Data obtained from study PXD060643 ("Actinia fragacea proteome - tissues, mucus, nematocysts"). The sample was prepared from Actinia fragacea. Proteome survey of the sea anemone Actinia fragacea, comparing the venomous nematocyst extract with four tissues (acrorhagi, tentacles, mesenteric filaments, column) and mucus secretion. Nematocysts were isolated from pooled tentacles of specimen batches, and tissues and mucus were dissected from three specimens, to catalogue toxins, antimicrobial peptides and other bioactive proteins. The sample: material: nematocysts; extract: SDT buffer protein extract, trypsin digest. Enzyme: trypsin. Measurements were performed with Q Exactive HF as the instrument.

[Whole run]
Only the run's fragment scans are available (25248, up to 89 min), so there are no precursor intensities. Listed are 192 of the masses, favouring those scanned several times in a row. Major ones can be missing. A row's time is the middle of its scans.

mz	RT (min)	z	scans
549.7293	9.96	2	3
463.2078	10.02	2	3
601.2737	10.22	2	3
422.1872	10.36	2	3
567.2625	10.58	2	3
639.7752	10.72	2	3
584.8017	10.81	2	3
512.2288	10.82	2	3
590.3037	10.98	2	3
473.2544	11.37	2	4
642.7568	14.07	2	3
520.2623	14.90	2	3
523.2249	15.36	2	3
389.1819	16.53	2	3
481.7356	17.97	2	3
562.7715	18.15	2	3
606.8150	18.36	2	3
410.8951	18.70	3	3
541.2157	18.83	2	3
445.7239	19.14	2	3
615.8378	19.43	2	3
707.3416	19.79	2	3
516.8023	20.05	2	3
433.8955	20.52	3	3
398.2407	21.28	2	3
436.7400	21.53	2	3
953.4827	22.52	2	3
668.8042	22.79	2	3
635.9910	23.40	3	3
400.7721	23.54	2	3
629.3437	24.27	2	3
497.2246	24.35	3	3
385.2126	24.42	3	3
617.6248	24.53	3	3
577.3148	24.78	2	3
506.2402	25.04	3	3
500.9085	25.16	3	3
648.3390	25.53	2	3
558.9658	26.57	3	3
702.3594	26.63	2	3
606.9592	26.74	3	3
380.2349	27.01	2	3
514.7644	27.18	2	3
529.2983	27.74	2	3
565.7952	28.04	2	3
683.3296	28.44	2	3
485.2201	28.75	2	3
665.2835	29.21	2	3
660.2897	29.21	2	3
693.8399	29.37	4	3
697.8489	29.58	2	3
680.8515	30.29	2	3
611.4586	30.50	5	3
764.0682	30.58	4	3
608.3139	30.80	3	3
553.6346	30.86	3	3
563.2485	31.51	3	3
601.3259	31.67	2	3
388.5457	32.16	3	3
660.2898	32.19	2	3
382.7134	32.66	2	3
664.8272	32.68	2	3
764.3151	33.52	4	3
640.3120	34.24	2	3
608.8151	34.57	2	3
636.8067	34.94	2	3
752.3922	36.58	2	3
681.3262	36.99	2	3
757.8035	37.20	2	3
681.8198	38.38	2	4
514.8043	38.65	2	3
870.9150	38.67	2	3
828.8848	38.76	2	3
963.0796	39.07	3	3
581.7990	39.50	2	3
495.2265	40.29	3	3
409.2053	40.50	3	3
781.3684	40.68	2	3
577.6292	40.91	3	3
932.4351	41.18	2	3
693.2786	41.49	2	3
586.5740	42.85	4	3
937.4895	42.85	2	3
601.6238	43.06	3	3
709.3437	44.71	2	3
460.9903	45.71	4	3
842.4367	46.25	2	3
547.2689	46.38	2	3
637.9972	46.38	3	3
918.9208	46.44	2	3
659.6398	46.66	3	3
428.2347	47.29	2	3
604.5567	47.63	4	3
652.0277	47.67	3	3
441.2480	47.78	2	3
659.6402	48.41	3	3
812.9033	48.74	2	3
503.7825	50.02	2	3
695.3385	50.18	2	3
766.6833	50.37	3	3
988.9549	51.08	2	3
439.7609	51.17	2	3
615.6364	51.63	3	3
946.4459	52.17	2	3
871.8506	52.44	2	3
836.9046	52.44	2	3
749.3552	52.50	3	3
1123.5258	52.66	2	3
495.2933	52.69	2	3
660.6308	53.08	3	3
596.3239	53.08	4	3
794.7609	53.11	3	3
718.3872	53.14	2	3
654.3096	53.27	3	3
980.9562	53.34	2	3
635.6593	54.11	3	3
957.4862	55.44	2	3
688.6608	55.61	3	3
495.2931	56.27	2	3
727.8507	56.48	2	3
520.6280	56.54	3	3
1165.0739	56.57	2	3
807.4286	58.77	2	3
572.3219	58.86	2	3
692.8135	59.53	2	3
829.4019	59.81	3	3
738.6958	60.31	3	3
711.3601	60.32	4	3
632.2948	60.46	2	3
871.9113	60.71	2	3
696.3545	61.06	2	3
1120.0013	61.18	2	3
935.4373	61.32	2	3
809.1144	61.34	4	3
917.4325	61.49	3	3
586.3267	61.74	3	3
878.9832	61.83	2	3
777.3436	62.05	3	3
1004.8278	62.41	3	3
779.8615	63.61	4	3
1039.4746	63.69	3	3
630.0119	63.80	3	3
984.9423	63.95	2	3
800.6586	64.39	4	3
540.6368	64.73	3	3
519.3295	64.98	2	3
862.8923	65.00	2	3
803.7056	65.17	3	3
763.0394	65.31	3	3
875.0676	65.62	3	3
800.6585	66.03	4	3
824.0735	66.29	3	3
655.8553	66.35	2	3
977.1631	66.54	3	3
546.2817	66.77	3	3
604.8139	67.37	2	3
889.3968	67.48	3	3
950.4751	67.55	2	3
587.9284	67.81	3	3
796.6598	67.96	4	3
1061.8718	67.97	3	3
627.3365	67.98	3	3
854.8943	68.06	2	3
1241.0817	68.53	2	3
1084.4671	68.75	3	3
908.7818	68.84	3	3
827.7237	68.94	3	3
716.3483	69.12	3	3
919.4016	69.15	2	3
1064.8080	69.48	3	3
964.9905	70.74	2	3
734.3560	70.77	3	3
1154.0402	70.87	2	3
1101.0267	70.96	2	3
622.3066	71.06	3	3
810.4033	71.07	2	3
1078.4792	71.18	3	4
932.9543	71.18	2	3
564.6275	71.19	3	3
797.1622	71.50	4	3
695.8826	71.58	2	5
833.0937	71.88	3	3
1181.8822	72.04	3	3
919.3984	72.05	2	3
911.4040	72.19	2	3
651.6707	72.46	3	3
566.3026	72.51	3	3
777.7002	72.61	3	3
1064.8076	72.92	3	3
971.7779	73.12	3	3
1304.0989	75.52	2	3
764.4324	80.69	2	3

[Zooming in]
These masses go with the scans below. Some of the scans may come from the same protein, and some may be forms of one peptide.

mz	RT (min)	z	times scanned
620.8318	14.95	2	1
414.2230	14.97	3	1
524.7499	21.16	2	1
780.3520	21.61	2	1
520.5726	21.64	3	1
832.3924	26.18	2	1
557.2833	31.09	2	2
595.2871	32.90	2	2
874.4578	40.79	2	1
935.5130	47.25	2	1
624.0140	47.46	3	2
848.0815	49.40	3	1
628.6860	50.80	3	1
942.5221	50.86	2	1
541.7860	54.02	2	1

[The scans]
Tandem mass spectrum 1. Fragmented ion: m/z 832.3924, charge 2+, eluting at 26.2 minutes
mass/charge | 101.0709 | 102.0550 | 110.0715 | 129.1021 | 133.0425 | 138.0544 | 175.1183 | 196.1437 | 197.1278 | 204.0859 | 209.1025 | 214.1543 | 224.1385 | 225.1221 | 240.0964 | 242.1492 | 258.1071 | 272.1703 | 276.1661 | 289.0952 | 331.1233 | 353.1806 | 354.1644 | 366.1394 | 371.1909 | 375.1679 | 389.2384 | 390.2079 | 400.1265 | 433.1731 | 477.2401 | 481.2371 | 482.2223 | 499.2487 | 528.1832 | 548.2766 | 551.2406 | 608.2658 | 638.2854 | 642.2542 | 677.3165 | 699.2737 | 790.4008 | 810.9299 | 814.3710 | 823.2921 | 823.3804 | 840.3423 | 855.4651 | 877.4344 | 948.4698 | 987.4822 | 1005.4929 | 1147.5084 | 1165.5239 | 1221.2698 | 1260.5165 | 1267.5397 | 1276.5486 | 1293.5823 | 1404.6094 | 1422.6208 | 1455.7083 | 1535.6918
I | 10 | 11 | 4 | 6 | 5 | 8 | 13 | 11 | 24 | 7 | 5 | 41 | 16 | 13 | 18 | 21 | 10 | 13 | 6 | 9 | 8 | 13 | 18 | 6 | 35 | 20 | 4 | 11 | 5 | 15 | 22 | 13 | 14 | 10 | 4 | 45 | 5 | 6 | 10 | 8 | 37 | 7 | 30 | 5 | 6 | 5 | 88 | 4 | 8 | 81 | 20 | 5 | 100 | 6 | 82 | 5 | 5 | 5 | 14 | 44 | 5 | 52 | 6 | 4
Top hit: QLEQC[+57.0215]GASLEASNTR, 99%
Ions assigned: 101.07 is a1, 102.06 is immonium E, 133.04 is immonium C(cam), 175.12 is y1, 214.15 is a2, 224.14 is b2-H2O, 225.12 is b2-NH3, 240.10 is internal EQ-H2O, 242.15 is b2, 258.11 is internal EQ, 276.17 is y2, 289.10 is internal QC[+57.0215], 353.18 is b3-H2O, 354.16 is b3-NH3, 371.19 is b3, 390.21 is y3, 477.24 is y4, 481.24 is b4-H2O, 482.22 is b4-NH3, 499.25 is b4, 548.28 is y5, 638.29 is y12-H2O²⁺, 642.25 is b5-NH3, 677.32 is y6, 699.27 is b6-NH3, 790.40 is y7, 823.38 is parent-H2O²⁺, 877.43 is y8, 948.47 is y9, 987.48 is y10-H2O, 1005.49 is y10, 1147.51 is y11-H2O, 1165.52 is y11, 1276.55 is y12-NH3, 1293.58 is y12, 1404.61 is y13-H2O, 1422.62 is y13

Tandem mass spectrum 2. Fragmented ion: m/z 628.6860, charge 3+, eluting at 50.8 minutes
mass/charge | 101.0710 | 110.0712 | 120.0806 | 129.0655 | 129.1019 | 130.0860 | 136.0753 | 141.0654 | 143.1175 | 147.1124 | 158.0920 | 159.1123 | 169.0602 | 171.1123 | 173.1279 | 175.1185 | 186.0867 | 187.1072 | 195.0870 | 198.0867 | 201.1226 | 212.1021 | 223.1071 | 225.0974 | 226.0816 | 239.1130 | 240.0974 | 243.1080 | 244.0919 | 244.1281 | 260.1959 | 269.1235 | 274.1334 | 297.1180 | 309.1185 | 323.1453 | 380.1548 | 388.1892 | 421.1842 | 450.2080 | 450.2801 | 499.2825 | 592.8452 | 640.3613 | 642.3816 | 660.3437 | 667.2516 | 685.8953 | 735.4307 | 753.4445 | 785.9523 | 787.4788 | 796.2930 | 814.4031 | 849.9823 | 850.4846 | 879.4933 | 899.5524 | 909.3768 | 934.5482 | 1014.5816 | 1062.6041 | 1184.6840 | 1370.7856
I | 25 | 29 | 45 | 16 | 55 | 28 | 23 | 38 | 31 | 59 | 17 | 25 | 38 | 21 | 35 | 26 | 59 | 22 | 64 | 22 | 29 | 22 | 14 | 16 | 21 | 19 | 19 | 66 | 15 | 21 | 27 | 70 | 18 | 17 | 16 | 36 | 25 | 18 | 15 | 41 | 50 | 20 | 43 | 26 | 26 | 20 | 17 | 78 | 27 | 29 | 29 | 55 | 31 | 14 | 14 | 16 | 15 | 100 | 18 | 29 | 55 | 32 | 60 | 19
Top hit: ANGATVSVGIDPSKVE[+14.0157]VVK, 50%; or ANGATVSVGIDPSK[+14.0157]VEVVK, 15%
The doubt is over which residue is modified.
Ions assigned, assuming the first: 101.07 is internal GA-CO, 129.07 is internal GA, 129.10 is y1-H2O, 130.09 is y1-NH3, 143.12 is internal GI-CO, 147.11 is y1, 158.09 is a2, 159.11 is internal VS-CO, 169.06 is b2-NH3, 171.11 is internal GI, 173.13 is y3²⁺, 186.09 is b2, 187.11 is internal VS, 201.12 is internal TV, 225.10 is b3-H2O, 226.08 is b3-NH3, 243.11 is b3, 244.13 is internal SVG, 297.12 is b4-NH3, 450.28 is y8²⁺, 499.28 is y9-NH3²⁺, 592.85 is y11²⁺, 642.38 is y12²⁺, 685.90 is y13²⁺, 735.43 is y14²⁺, 785.95 is y15²⁺, 849.98 is y17²⁺, 850.48 is y17²⁺ iso1, 899.55 is y8, 1014.58 is y9, 1184.68 is y11, 1370.79 is y13

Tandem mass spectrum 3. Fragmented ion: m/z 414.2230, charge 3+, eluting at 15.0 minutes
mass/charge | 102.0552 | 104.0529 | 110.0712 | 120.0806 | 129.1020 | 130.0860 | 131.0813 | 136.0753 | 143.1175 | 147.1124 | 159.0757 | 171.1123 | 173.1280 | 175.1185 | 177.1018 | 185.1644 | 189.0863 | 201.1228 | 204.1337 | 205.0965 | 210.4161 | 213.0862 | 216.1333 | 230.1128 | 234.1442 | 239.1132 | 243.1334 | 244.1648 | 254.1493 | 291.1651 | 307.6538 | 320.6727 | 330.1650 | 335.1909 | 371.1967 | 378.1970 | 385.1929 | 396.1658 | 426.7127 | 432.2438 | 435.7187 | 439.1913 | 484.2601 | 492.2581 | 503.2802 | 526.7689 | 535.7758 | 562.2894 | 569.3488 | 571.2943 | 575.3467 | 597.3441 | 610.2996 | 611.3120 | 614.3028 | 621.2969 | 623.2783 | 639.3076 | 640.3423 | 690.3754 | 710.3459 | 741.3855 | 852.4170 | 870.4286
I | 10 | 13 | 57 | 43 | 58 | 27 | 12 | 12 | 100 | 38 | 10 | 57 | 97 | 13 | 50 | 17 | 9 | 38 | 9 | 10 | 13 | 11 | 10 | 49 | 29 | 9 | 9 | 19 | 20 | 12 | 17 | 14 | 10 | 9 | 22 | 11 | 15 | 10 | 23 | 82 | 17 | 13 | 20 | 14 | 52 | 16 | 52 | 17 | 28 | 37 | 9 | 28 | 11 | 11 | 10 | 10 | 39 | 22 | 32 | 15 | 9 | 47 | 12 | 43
Top hit: VASLETHAPTSK, 99%
Ions assigned: 102.06 is immonium E, 110.07 is immonium H, 129.10 is y1-H2O, 130.09 is y1-NH3, 131.08 is internal AS-CO, 143.12 is a2, 147.11 is y1, 159.08 is internal AS, 171.11 is b2, 173.13 is internal SL-CO, 189.09 is internal TS, 201.12 is internal SL, 216.13 is y2-H2O, 234.14 is y2, 239.11 is internal TH, 243.13 is internal LE, 320.67 is y6²⁺, 330.17 is internal SLE, 335.19 is y3, 371.20 is y7²⁺, 426.71 is y8-H2O²⁺, 432.24 is y4, 435.72 is y8²⁺, 439.19 is internal ETHA, 492.26 is y9²⁺, 503.28 is y5, 526.77 is y10-H2O²⁺, 535.78 is y10²⁺, 562.29 is y11-H2O²⁺, 571.29 is y11²⁺, 640.34 is y6, 741.39 is y7, 852.42 is y8-H2O, 870.43 is y8

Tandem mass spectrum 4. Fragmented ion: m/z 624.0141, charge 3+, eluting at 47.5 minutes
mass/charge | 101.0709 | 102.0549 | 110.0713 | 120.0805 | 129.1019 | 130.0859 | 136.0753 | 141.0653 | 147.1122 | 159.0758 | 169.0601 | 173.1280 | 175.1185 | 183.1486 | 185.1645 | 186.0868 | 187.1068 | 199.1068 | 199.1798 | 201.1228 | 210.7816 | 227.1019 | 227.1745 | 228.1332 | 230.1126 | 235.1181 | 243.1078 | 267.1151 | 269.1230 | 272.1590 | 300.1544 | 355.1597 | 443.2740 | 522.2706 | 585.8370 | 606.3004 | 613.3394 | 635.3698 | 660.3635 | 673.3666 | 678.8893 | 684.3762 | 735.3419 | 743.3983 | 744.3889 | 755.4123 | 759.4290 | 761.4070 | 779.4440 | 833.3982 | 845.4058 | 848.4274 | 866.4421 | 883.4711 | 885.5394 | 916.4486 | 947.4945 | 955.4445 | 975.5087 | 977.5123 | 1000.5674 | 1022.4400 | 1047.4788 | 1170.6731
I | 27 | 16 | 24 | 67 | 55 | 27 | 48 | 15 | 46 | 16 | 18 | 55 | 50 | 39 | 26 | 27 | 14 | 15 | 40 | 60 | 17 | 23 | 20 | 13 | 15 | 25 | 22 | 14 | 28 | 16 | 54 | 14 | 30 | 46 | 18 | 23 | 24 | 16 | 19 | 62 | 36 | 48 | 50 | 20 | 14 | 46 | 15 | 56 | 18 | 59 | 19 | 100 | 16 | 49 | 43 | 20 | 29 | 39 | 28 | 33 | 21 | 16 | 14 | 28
Top hit: ANGATVSVGIDPSKVEVVK, 99%
Ions assigned: 102.05 is immonium E, 129.10 is y1-H2O, 130.09 is y1-NH3, 147.11 is y1, 169.06 is b2-NH3, 173.13 is y3²⁺, 186.09 is b2, 243.11 is b3, 443.27 is y8²⁺, 585.84 is y11²⁺, 635.37 is y12²⁺, 678.89 is y13²⁺, 885.54 is y8, 1000.57 is y9, 1170.67 is y11

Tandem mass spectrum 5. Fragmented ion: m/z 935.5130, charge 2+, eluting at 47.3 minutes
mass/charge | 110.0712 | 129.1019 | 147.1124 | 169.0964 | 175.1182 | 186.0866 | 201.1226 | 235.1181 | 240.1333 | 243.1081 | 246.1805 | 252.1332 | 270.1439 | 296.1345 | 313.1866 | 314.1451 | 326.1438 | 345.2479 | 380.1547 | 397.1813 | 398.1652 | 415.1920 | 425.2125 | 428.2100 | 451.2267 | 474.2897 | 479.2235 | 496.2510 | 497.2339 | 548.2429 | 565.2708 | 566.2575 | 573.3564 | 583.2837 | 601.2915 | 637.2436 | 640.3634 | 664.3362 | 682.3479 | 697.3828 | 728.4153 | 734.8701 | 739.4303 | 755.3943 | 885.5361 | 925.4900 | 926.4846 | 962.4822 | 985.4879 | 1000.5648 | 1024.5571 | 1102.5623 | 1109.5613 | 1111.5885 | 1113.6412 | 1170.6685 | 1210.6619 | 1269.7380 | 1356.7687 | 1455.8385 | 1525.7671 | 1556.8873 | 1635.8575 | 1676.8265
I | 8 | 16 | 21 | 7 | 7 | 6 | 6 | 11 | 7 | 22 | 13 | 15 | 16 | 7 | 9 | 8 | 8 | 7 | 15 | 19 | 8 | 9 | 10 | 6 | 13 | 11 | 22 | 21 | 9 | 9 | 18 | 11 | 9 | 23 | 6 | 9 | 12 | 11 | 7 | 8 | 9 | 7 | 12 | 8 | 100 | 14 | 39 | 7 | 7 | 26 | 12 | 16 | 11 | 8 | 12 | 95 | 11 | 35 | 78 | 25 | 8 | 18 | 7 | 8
The same neutral mass as scan 4, at another charge and at about the same time. Shared peaks include scan 4's b2, b3, y1, y8, y9 and y11.
Top hit: ANGATVSVGIDPSKVEVVK, 90%
Ions assigned: 129.10 is y1-H2O, 147.11 is y1, 186.09 is b2, 201.12 is internal TV, 243.11 is b3, 246.18 is y2, 296.13 is b4-H2O, 313.19 is internal PSK, 314.15 is b4, 345.25 is y3, 397.18 is b5-H2O, 398.17 is b5-NH3, 415.19 is b5, 428.21 is internal DPSK, 474.29 is y4, 496.25 is b6-H2O, 497.23 is b6-NH3, 573.36 is y5, 583.28 is b7-H2O, 601.29 is b7, 640.36 is internal PSKVEV, 682.35 is b8-H2O, 728.42 is y14²⁺, 885.54 is y8, 985.49 is b11, 1000.56 is y9, 1113.64 is y10, 1170.67 is y11, 1269.74 is y12, 1356.77 is y13, 1455.84 is y14, 1525.77 is b16, 1556.89 is y15

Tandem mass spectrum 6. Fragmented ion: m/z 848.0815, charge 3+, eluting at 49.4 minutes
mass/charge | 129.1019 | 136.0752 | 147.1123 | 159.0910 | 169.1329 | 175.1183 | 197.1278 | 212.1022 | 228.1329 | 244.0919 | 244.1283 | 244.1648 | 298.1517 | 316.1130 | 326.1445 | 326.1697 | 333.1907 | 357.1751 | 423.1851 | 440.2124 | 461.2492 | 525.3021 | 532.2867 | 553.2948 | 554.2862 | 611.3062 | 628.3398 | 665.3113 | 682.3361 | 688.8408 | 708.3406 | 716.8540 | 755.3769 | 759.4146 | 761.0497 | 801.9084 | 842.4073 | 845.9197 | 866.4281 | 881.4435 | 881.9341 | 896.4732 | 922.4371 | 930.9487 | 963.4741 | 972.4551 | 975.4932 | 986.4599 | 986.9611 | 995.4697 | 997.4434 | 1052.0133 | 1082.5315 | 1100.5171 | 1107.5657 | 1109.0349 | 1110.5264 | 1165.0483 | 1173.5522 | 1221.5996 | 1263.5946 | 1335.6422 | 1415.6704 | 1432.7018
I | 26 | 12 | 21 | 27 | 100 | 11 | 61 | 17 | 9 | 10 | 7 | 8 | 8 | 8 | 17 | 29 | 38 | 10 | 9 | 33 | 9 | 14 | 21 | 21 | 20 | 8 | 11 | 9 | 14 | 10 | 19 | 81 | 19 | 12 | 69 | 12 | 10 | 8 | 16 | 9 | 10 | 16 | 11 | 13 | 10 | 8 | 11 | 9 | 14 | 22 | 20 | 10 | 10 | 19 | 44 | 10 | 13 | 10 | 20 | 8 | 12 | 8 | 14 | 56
Top hit: PVENLEEEGLPNNPNHNIAQWK, 99%
Ions assigned: 129.10 is y1-H2O, 147.11 is y1, 159.09 is immonium W, 169.13 is a2, 197.13 is b2, 212.10 is internal PN, 228.13 is internal NL, 244.09 is internal EN, 316.11 is internal EEG, 326.14 is internal PNN, 326.17 is b3, 333.19 is y2, 357.18 is internal ENL, 423.19 is b4-NH3, 440.21 is b4, 461.25 is y3, 525.30 is a5, 532.29 is y4, 553.29 is b5, 554.29 is y9²⁺, 611.31 is y10²⁺, 628.34 is y5-NH3, 665.31 is b6-NH3, 682.34 is b6, 708.34 is y12-NH3²⁺, 716.85 is y12²⁺, 759.41 is y6, 801.91 is y14²⁺, 842.41 is parent-NH3³⁺, 866.43 is y15²⁺, 896.47 is y7, 922.44 is y16-NH3²⁺, 930.95 is y16²⁺, 986.46 is y17-H2O²⁺, 986.96 is y17-NH3²⁺, 995.47 is y17²⁺, 997.44 is b9, 1052.01 is y18²⁺, 1082.53 is a10, 1100.52 is y19-NH3²⁺, 1107.57 is y9, 1109.03 is y19²⁺, 1110.53 is b10, 1165.05 is y20-NH3²⁺, 1173.55 is y20²⁺, 1221.60 is y10, 1335.64 is y11, 1415.67 is y12-NH3, 1432.70 is y12

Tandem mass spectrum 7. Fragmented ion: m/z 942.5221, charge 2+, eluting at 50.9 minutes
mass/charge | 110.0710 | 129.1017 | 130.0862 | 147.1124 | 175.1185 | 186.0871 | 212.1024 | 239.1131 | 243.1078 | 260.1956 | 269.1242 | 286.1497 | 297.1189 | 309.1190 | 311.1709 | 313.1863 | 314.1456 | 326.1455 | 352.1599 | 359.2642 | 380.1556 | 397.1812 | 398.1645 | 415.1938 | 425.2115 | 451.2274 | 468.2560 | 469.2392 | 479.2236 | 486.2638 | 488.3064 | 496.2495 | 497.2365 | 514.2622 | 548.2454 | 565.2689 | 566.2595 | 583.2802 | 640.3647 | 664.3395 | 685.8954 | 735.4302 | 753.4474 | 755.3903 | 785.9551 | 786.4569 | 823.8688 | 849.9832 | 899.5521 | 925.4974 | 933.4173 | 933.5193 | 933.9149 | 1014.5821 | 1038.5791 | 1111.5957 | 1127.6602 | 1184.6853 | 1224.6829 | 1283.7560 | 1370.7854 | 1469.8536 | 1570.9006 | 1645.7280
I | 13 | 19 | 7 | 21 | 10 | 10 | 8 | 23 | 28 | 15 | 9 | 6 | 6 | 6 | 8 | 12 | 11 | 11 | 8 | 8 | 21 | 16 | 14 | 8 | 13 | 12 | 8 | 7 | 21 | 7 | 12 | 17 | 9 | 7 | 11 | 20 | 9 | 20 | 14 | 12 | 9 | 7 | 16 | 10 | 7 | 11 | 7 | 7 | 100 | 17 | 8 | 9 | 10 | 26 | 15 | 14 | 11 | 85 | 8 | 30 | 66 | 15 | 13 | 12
Top hit: no confident match

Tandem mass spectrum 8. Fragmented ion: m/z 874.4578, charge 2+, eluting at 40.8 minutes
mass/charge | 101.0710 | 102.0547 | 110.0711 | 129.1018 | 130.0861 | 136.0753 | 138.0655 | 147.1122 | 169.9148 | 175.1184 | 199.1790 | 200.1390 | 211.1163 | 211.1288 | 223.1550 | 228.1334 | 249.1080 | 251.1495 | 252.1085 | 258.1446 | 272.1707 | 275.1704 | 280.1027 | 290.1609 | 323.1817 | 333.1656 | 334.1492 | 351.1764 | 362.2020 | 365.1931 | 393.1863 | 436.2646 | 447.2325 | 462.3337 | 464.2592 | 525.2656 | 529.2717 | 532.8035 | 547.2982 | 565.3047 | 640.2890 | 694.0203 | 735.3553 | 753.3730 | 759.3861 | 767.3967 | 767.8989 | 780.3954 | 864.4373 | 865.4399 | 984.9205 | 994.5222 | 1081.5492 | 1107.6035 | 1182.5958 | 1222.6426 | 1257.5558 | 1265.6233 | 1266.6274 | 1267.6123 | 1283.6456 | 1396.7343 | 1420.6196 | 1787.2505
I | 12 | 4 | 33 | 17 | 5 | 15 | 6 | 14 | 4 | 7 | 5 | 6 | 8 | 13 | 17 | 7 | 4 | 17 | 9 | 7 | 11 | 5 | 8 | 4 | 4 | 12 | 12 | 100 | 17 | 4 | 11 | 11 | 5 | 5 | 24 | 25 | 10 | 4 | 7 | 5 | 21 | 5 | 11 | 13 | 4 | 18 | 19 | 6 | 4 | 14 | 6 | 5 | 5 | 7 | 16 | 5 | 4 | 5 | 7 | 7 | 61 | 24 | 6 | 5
Top hit: VNHITTNTLLDYSQK selected as M+1, 99%
Ions assigned: 101.07 is immonium Q, 110.07 is immonium H, 129.10 is y1-H2O, 130.09 is y1-NH3, 136.08 is immonium Y, 147.11 is y1, 223.16 is internal HI-CO, 251.15 is internal HI, 252.11 is internal NH, 258.14 is y2-NH3, 275.17 is y2, 323.18 is a3, 333.17 is b3-H2O, 334.15 is b3-NH3, 351.18 is b3, 362.20 is y3, 365.19 is internal NHI, 436.26 is a4, 447.23 is b4-NH3, 464.26 is b4, 525.27 is y4, 547.30 is b5-H2O, 565.30 is b5, 640.29 is y5, 753.37 is y6, 767.40 is y13²⁺, 767.90 is y13²⁺ iso1, 780.40 is b7, 865.44 is parent-NH3²⁺, 994.52 is b9, 1081.55 is y9, 1107.60 is b10, 1182.60 is y10, 1222.64 is b11, 1265.62 is y11-H2O, 1266.63 is y11-NH3, 1283.65 is y11, 1396.73 is y12

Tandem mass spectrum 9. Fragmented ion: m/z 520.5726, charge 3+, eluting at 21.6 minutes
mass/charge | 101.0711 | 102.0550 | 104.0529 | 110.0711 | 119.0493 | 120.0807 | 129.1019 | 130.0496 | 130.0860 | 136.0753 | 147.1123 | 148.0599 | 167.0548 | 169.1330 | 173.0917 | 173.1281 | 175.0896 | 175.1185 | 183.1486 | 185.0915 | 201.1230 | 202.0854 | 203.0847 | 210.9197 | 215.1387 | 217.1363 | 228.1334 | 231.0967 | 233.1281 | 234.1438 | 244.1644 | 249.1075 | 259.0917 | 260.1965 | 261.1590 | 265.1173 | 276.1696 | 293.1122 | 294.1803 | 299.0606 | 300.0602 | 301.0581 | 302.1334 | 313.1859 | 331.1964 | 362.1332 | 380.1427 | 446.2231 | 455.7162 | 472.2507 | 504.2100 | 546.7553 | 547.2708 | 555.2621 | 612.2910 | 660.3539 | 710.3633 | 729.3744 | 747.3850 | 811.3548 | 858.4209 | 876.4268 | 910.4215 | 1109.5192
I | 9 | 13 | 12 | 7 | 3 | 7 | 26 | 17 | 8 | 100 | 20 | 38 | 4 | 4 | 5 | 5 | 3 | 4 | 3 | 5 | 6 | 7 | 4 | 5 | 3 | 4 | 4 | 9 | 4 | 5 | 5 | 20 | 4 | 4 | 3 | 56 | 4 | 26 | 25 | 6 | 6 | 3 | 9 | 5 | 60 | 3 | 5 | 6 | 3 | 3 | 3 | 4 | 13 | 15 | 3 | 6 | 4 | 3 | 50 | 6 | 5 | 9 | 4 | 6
Top hit: GKHTEEEVQAMATE, 90%
Ions assigned: 101.07 is immonium Q, 102.06 is immonium E, 104.05 is immonium M, 110.07 is immonium H, 130.05 is y1-H2O, 148.06 is y1, 231.10 is y2-H2O, 249.11 is y2, 302.13 is y3-H2O, 455.72 is b8²⁺, 504.21 is y5-H2O, 546.76 is b10-NH3²⁺, 555.26 is b10²⁺, 811.35 is b7, 910.42 is b8, 1109.52 is b10
Looks chimeric with: YESLTDPSK (2+), giving 147.11 is y1, 234.14 is y2, 293.11 is b2, 331.20 is y3, 380.14 is b3, 446.22 is y4, 547.27 is y5, 660.35 is y6, 747.39 is y7, 876.43 is y8

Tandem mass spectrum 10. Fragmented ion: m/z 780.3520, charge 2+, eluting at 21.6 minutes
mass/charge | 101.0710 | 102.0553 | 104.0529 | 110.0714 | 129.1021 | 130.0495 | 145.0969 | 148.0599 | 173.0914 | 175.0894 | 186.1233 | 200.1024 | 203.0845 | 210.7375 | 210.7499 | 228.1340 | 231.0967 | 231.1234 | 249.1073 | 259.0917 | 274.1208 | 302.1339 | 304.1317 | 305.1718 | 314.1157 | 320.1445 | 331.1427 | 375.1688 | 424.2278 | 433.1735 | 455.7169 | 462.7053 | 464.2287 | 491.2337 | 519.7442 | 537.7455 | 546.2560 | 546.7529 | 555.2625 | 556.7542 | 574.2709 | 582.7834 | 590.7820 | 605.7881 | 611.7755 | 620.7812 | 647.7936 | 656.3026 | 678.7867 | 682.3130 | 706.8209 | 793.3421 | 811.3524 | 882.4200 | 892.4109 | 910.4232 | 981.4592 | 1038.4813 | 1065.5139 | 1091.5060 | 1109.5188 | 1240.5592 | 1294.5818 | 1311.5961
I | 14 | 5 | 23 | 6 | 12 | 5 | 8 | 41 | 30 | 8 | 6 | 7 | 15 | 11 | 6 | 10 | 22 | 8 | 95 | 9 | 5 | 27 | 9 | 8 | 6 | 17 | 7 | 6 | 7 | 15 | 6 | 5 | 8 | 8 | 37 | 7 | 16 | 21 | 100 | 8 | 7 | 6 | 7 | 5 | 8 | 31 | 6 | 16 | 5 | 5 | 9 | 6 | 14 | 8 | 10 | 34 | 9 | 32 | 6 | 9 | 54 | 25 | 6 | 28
Same neutral mass as scan 9, in a different charge state and at about the same time. Shared peaks include scan 9's b7, b8, b8²⁺, b10, b10²⁺, y1 and y2.
Top hit: GKHTEEEVQAMATE, 99%
Ions assigned: 101.07 is immonium Q, 102.06 is immonium E, 104.05 is immonium M, 110.07 is immonium H, 130.05 is y1-H2O, 145.10 is internal AT-CO, 148.06 is y1, 173.09 is internal AT, 175.09 is internal AM-CO, 186.12 is b2, 200.10 is internal QA, 203.08 is internal AM, 228.13 is internal VQ, 231.10 is y2-H2O, 249.11 is y2, 259.09 is internal EE, 274.12 is internal AMA, 302.13 is y3-H2O, 304.13 is internal MAT, 305.17 is b3-H2O, 320.14 is y3, 331.14 is internal QAM, 375.17 is internal AMAT, 424.23 is b4, 433.17 is y4-H2O, 455.72 is b8²⁺, 519.74 is b9²⁺, 546.26 is b10-H2O²⁺, 546.75 is b10-NH3²⁺, 555.26 is b10²⁺, 611.78 is b11-H2O²⁺, 620.78 is b11²⁺, 647.79 is b12-NH3²⁺, 656.30 is b12²⁺, 678.79 is y12-H2O²⁺, 682.31 is b6, 706.82 is b13²⁺, 793.34 is b7-H2O, 811.35 is b7, 892.41 is b8-H2O, 910.42 is b8, 1038.48 is b9, 1091.51 is b10-H2O, 1109.52 is b10, 1240.56 is b11, 1311.60 is b12

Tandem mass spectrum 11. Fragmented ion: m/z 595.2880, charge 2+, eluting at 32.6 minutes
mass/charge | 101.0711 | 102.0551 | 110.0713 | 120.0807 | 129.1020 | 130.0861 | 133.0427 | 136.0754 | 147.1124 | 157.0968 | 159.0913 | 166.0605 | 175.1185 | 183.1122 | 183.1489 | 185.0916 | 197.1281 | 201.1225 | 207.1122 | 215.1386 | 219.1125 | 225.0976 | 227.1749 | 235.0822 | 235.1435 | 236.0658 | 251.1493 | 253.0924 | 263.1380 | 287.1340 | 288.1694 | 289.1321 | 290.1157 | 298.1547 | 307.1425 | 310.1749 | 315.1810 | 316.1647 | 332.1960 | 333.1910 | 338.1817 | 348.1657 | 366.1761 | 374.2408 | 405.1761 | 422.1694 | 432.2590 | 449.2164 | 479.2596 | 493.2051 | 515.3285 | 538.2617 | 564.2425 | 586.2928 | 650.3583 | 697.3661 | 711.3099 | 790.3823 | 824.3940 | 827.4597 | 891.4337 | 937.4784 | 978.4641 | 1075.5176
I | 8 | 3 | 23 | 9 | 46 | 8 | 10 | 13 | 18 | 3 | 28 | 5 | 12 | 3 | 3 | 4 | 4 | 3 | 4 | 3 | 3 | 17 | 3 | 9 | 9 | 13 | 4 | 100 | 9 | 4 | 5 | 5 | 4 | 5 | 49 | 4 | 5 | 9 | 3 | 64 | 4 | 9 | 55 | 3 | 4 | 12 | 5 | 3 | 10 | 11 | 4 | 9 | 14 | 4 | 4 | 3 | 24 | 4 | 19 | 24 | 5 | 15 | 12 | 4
Top hit: DHLIFAADC[+57.0215]K, 99%
Ions assigned: 110.07 is immonium H, 120.08 is immonium F, 129.10 is y1-H2O, 130.09 is y1-NH3, 133.04 is immonium C(cam), 147.11 is y1, 219.11 is internal FA, 225.10 is a2, 227.17 is internal LI, 235.08 is b2-H2O, 251.15 is internal HL, 253.09 is b2, 289.13 is y2-H2O, 290.12 is y2-NH3, 307.14 is y2, 332.20 is internal IFA, 338.18 is a3, 348.17 is b3-H2O, 366.18 is b3, 374.24 is internal LIF, 405.18 is internal FAAD, 422.17 is y3, 479.26 is b4, 493.21 is y4, 564.24 is y5, 697.37 is b6, 711.31 is y6, 824.39 is y7, 937.48 is y8

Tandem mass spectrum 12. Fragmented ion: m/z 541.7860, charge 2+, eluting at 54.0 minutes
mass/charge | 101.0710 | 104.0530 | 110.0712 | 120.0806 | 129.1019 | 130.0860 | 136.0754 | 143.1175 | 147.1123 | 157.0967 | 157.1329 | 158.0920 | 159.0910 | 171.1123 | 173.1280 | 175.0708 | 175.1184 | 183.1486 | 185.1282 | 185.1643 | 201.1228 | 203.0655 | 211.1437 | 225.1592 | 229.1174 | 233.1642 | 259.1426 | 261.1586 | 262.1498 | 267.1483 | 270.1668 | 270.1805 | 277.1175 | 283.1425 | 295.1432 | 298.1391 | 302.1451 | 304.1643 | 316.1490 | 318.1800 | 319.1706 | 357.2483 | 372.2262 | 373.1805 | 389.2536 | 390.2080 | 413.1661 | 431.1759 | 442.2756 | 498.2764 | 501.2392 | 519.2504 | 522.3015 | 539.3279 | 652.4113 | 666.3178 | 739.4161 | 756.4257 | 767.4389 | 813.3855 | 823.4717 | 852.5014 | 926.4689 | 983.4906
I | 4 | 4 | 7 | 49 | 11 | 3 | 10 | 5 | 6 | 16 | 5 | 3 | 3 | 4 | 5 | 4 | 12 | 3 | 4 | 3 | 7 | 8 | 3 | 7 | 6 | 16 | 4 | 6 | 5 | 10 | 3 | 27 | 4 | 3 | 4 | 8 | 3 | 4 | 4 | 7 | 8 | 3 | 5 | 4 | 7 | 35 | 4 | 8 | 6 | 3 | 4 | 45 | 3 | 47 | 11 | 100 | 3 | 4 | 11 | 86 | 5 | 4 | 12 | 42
Top hit: VGLFFEAGSR, 99%
Ions assigned: 120.08 is immonium F, 129.10 is a2, 143.12 is internal GL-CO, 157.10 is b2, 158.09 is y1-NH3, 171.11 is internal GL, 175.12 is y1, 233.16 is internal LF-CO, 261.16 is internal LF, 262.15 is y2, 267.15 is internal FF-CO, 270.18 is b3, 277.12 is internal FE, 295.14 is internal FF, 302.15 is y3-NH3, 318.18 is internal GLF, 319.17 is y3, 373.18 is y4-NH3, 390.21 is y4, 501.24 is y5-H2O, 519.25 is y5, 666.32 is y6, 813.39 is y7, 926.47 is y8, 983.49 is y9

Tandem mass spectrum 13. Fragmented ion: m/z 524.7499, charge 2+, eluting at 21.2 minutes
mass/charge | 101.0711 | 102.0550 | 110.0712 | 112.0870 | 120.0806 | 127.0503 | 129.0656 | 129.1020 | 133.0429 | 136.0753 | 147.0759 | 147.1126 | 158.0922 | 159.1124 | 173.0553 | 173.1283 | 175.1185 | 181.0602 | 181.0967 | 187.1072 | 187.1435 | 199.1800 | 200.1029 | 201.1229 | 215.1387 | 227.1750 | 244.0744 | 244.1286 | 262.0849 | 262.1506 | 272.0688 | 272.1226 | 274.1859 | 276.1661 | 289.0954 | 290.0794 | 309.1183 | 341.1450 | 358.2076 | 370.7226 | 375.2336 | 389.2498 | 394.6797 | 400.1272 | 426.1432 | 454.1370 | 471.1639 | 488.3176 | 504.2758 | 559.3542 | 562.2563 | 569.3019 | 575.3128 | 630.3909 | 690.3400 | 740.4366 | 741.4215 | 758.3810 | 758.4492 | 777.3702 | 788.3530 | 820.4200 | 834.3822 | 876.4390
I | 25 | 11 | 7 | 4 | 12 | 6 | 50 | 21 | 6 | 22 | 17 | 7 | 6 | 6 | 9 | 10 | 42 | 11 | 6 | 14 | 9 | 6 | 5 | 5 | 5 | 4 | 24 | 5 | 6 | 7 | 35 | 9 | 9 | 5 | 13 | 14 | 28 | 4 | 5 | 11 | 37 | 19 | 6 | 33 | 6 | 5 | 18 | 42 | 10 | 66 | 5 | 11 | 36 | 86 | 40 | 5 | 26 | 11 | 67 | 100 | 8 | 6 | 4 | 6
Top hit: GDVSDADLTR, 99%
Ions assigned: 112.09 is immonium R-NH3, 158.09 is y1-NH3, 173.06 is b2, 175.12 is y1, 244.13 is a3, 272.12 is b3, 276.17 is y2, 341.15 is b4-H2O, 389.25 is y3, 504.28 is y4, 575.31 is y5, 690.34 is y6, 777.37 is y7, 876.44 is y8
Looks chimeric with: EC[+57.0215]QAALTVR (2+), giving 274.19 is y2, 290.08 is b2, 375.23 is y3, 488.32 is y4, 559.35 is y5, 630.39 is y6, 758.45 is y7

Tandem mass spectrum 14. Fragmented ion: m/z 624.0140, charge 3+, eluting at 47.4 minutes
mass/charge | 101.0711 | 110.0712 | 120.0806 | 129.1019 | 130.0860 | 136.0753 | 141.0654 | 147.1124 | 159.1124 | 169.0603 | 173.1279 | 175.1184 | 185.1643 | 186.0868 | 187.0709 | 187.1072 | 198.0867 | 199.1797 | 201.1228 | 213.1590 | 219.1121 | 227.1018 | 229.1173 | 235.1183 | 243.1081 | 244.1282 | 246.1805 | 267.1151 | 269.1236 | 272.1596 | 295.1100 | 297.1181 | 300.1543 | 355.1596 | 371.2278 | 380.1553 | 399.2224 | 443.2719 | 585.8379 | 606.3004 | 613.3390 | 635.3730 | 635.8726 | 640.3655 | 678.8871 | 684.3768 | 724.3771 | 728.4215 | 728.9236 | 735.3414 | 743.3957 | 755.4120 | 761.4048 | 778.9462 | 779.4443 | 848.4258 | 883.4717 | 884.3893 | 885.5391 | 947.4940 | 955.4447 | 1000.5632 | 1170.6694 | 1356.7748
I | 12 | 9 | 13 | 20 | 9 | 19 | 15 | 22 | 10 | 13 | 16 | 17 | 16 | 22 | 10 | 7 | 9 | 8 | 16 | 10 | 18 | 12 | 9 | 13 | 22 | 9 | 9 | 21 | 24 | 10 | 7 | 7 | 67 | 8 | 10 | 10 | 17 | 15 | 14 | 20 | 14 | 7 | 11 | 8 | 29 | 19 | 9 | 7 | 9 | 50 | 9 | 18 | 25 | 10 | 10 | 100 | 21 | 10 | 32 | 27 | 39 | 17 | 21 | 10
Same precursor as scan 4 and at about the same time. The peaks in common include that scan's y3²⁺, y8, y8²⁺, y9, y11, y11²⁺, y12²⁺ and y13²⁺.
Top hit: ANGATVSVGIDPSKVEVVK, 99%
Ions assigned: 129.10 is y1-H2O, 130.09 is y1-NH3, 147.11 is y1, 169.06 is b2-NH3, 173.13 is y3²⁺, 186.09 is b2, 243.11 is b3, 244.13 is internal SVG, 246.18 is y2, 272.16 is internal ATV, 297.12 is b4-NH3, 443.27 is y8²⁺, 585.84 is y11²⁺, 635.37 is y12²⁺, 635.87 is y12²⁺ iso1, 640.37 is internal PSKVEV, 678.89 is y13²⁺, 728.42 is y14²⁺, 728.92 is y14²⁺ iso1, 778.95 is y15²⁺, 779.44 is y15²⁺ iso1, 885.54 is y8, 1000.56 is y9, 1170.67 is y11, 1356.77 is y13

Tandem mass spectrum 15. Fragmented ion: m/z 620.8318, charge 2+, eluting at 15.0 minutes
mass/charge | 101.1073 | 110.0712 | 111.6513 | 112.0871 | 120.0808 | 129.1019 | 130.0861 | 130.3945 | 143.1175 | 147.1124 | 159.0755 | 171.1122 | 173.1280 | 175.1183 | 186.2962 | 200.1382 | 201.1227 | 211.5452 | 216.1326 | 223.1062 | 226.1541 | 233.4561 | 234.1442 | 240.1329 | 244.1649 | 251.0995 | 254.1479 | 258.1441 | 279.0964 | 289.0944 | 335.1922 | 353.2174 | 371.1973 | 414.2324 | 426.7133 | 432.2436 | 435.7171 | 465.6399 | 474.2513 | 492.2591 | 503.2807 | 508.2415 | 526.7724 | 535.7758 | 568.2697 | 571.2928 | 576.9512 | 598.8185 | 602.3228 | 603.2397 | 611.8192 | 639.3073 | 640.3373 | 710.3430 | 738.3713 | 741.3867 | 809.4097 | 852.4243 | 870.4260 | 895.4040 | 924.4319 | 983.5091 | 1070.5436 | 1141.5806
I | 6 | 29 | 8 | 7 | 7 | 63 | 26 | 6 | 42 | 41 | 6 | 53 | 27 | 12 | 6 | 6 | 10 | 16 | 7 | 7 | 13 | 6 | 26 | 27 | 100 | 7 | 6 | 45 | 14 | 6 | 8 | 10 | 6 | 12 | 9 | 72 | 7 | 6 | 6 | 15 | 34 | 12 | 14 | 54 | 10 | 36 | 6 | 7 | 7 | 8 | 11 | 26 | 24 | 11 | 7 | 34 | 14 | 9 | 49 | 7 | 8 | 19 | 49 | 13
The same neutral mass as scan 3, at another charge and at about the same time. Shared peaks include that scan's y6, y7, y7²⁺, y8, y8²⁺, y9²⁺, y10²⁺ and y11²⁺.
Top hit: VASLETHAPTSK, 99%
Ions assigned: 101.11 is immonium K, 110.07 is immonium H, 129.10 is y1-H2O, 130.09 is y1-NH3, 143.12 is a2, 147.11 is y1, 159.08 is internal AS, 171.11 is b2, 173.13 is internal SL-CO, 201.12 is internal SL, 216.13 is y2-H2O, 234.14 is y2, 240.13 is b3-H2O, 258.14 is b3, 335.19 is y3, 353.22 is b4-H2O, 371.20 is y7²⁺, 414.23 is y4-H2O, 426.71 is y8-H2O²⁺, 432.24 is y4, 435.72 is y8²⁺, 492.26 is y9²⁺, 503.28 is y5, 526.77 is y10-H2O²⁺, 535.78 is y10²⁺, 571.29 is y11²⁺, 611.82 is parent-H2O²⁺, 640.34 is y6, 738.37 is b7, 741.39 is y7, 809.41 is b8, 852.42 is y8-H2O, 870.43 is y8, 983.51 is y9, 1070.54 is y10, 1141.58 is y11

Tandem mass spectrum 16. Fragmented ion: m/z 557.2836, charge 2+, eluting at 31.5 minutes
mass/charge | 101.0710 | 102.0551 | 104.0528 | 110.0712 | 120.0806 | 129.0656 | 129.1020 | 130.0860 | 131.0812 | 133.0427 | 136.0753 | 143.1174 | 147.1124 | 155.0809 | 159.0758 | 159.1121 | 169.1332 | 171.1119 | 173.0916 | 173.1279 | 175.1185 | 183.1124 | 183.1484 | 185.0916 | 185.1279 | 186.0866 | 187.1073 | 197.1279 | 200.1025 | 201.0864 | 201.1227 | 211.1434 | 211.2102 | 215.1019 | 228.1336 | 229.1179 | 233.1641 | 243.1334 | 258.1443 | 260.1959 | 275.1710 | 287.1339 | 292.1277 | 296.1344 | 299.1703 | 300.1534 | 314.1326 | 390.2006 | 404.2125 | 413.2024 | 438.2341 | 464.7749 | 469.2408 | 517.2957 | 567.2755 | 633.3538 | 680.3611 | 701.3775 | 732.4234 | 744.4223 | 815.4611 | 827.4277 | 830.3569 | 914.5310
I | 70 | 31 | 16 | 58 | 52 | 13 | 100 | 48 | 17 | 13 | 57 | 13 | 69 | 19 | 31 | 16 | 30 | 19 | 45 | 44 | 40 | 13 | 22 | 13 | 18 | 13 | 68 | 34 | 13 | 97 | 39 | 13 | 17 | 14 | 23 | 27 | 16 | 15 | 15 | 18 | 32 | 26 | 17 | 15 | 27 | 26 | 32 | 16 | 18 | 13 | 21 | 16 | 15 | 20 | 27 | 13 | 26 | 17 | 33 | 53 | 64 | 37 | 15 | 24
Top hit: TGQFLEYQK, 99%
Ions assigned: 101.07 is immonium Q, 102.06 is immonium E, 120.08 is immonium F, 129.10 is y1-H2O, 130.09 is y1-NH3, 131.08 is a2, 136.08 is immonium Y, 147.11 is y1, 159.08 is b2, 258.14 is y2-NH3, 275.17 is y2, 287.13 is b3, 390.20 is internal FLE, 438.23 is y3, 469.24 is y7-H2O²⁺, 567.28 is y4, 680.36 is y5, 827.43 is y6

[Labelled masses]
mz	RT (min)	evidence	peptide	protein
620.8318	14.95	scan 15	VASLETHAPTSK	Cytochrome b-c1 complex subunit 2, mitochondrial-like (A0A6P8I9F6)
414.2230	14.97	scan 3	VASLETHAPTSK	Cytochrome b-c1 complex subunit 2, mitochondrial-like (A0A6P8I9F6)
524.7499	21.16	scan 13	GDVSDADLTR	Cytochrome b-c1 complex subunit 2, mitochondrial-like (A0A6P8I9F6)
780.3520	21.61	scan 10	GKHTEEEVQAMATE	60S ribosomal protein L26-like (A0A6P8H2F9)
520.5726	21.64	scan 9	GKHTEEEVQAMATE	60S ribosomal protein L26-like (A0A6P8H2F9)
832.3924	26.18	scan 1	QLEQC[+57.0215]GASLEASNTR	Cytochrome b-c1 complex subunit 2, mitochondrial-like (A0A6P8I9F6)
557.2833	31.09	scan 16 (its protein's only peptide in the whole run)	TGQFLEYQK	Transmembrane protein 120A-like (A0A6P8HAC7) (rests on one peptide)
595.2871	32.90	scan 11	DHLIFAADC[+57.0215]K	Cytochrome b-c1 complex subunit 2, mitochondrial-like (A0A6P8I9F6)
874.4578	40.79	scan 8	VNHITTNTLLDYSQK selected as M+1	Cytochrome b-c1 complex subunit 2, mitochondrial-like (A0A6P8I9F6)
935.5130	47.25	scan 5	ANGATVSVGIDPSKVEVVK	60S ribosomal protein L26-like (A0A6P8H2F9)
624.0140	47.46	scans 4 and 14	ANGATVSVGIDPSKVEVVK	60S ribosomal protein L26-like (A0A6P8H2F9)
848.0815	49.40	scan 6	PVENLEEEGLPNNPNHNIAQWK	26S proteasome non-ATPase regulatory subunit 6 (A0A6P8I749)
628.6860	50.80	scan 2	ANGATVSVGIDPSKVE[+14.0157]VVK (uncertain)	60S ribosomal protein L26-like (A0A6P8H2F9), if the peptide is right
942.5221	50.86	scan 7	unassigned	-
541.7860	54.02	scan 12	VGLFFEAGSR	Cytochrome b-c1 complex subunit 2, mitochondrial-like (A0A6P8I9F6)

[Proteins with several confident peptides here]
- Scans 1, 3, 8, 11, 12, 13 and 15: 6 peptides of Cytochrome b-c1 complex subunit 2, mitochondrial-like (LOC116297235, A0A6P8I9F6, Actinia tenebrosa). These scans cover residues 63-84, 116-140, 211-225 and 380-389 of its 704 residues.
- Scans 4, 5, 9, 10 and 14: 2 peptides of 60S ribosomal protein L26-like (LOC116287113, A0A6P8H2F9, Actinia tenebrosa). These scans cover residues 90-108 and 131-144 of its 144 residues. Scan 2 may belong here too.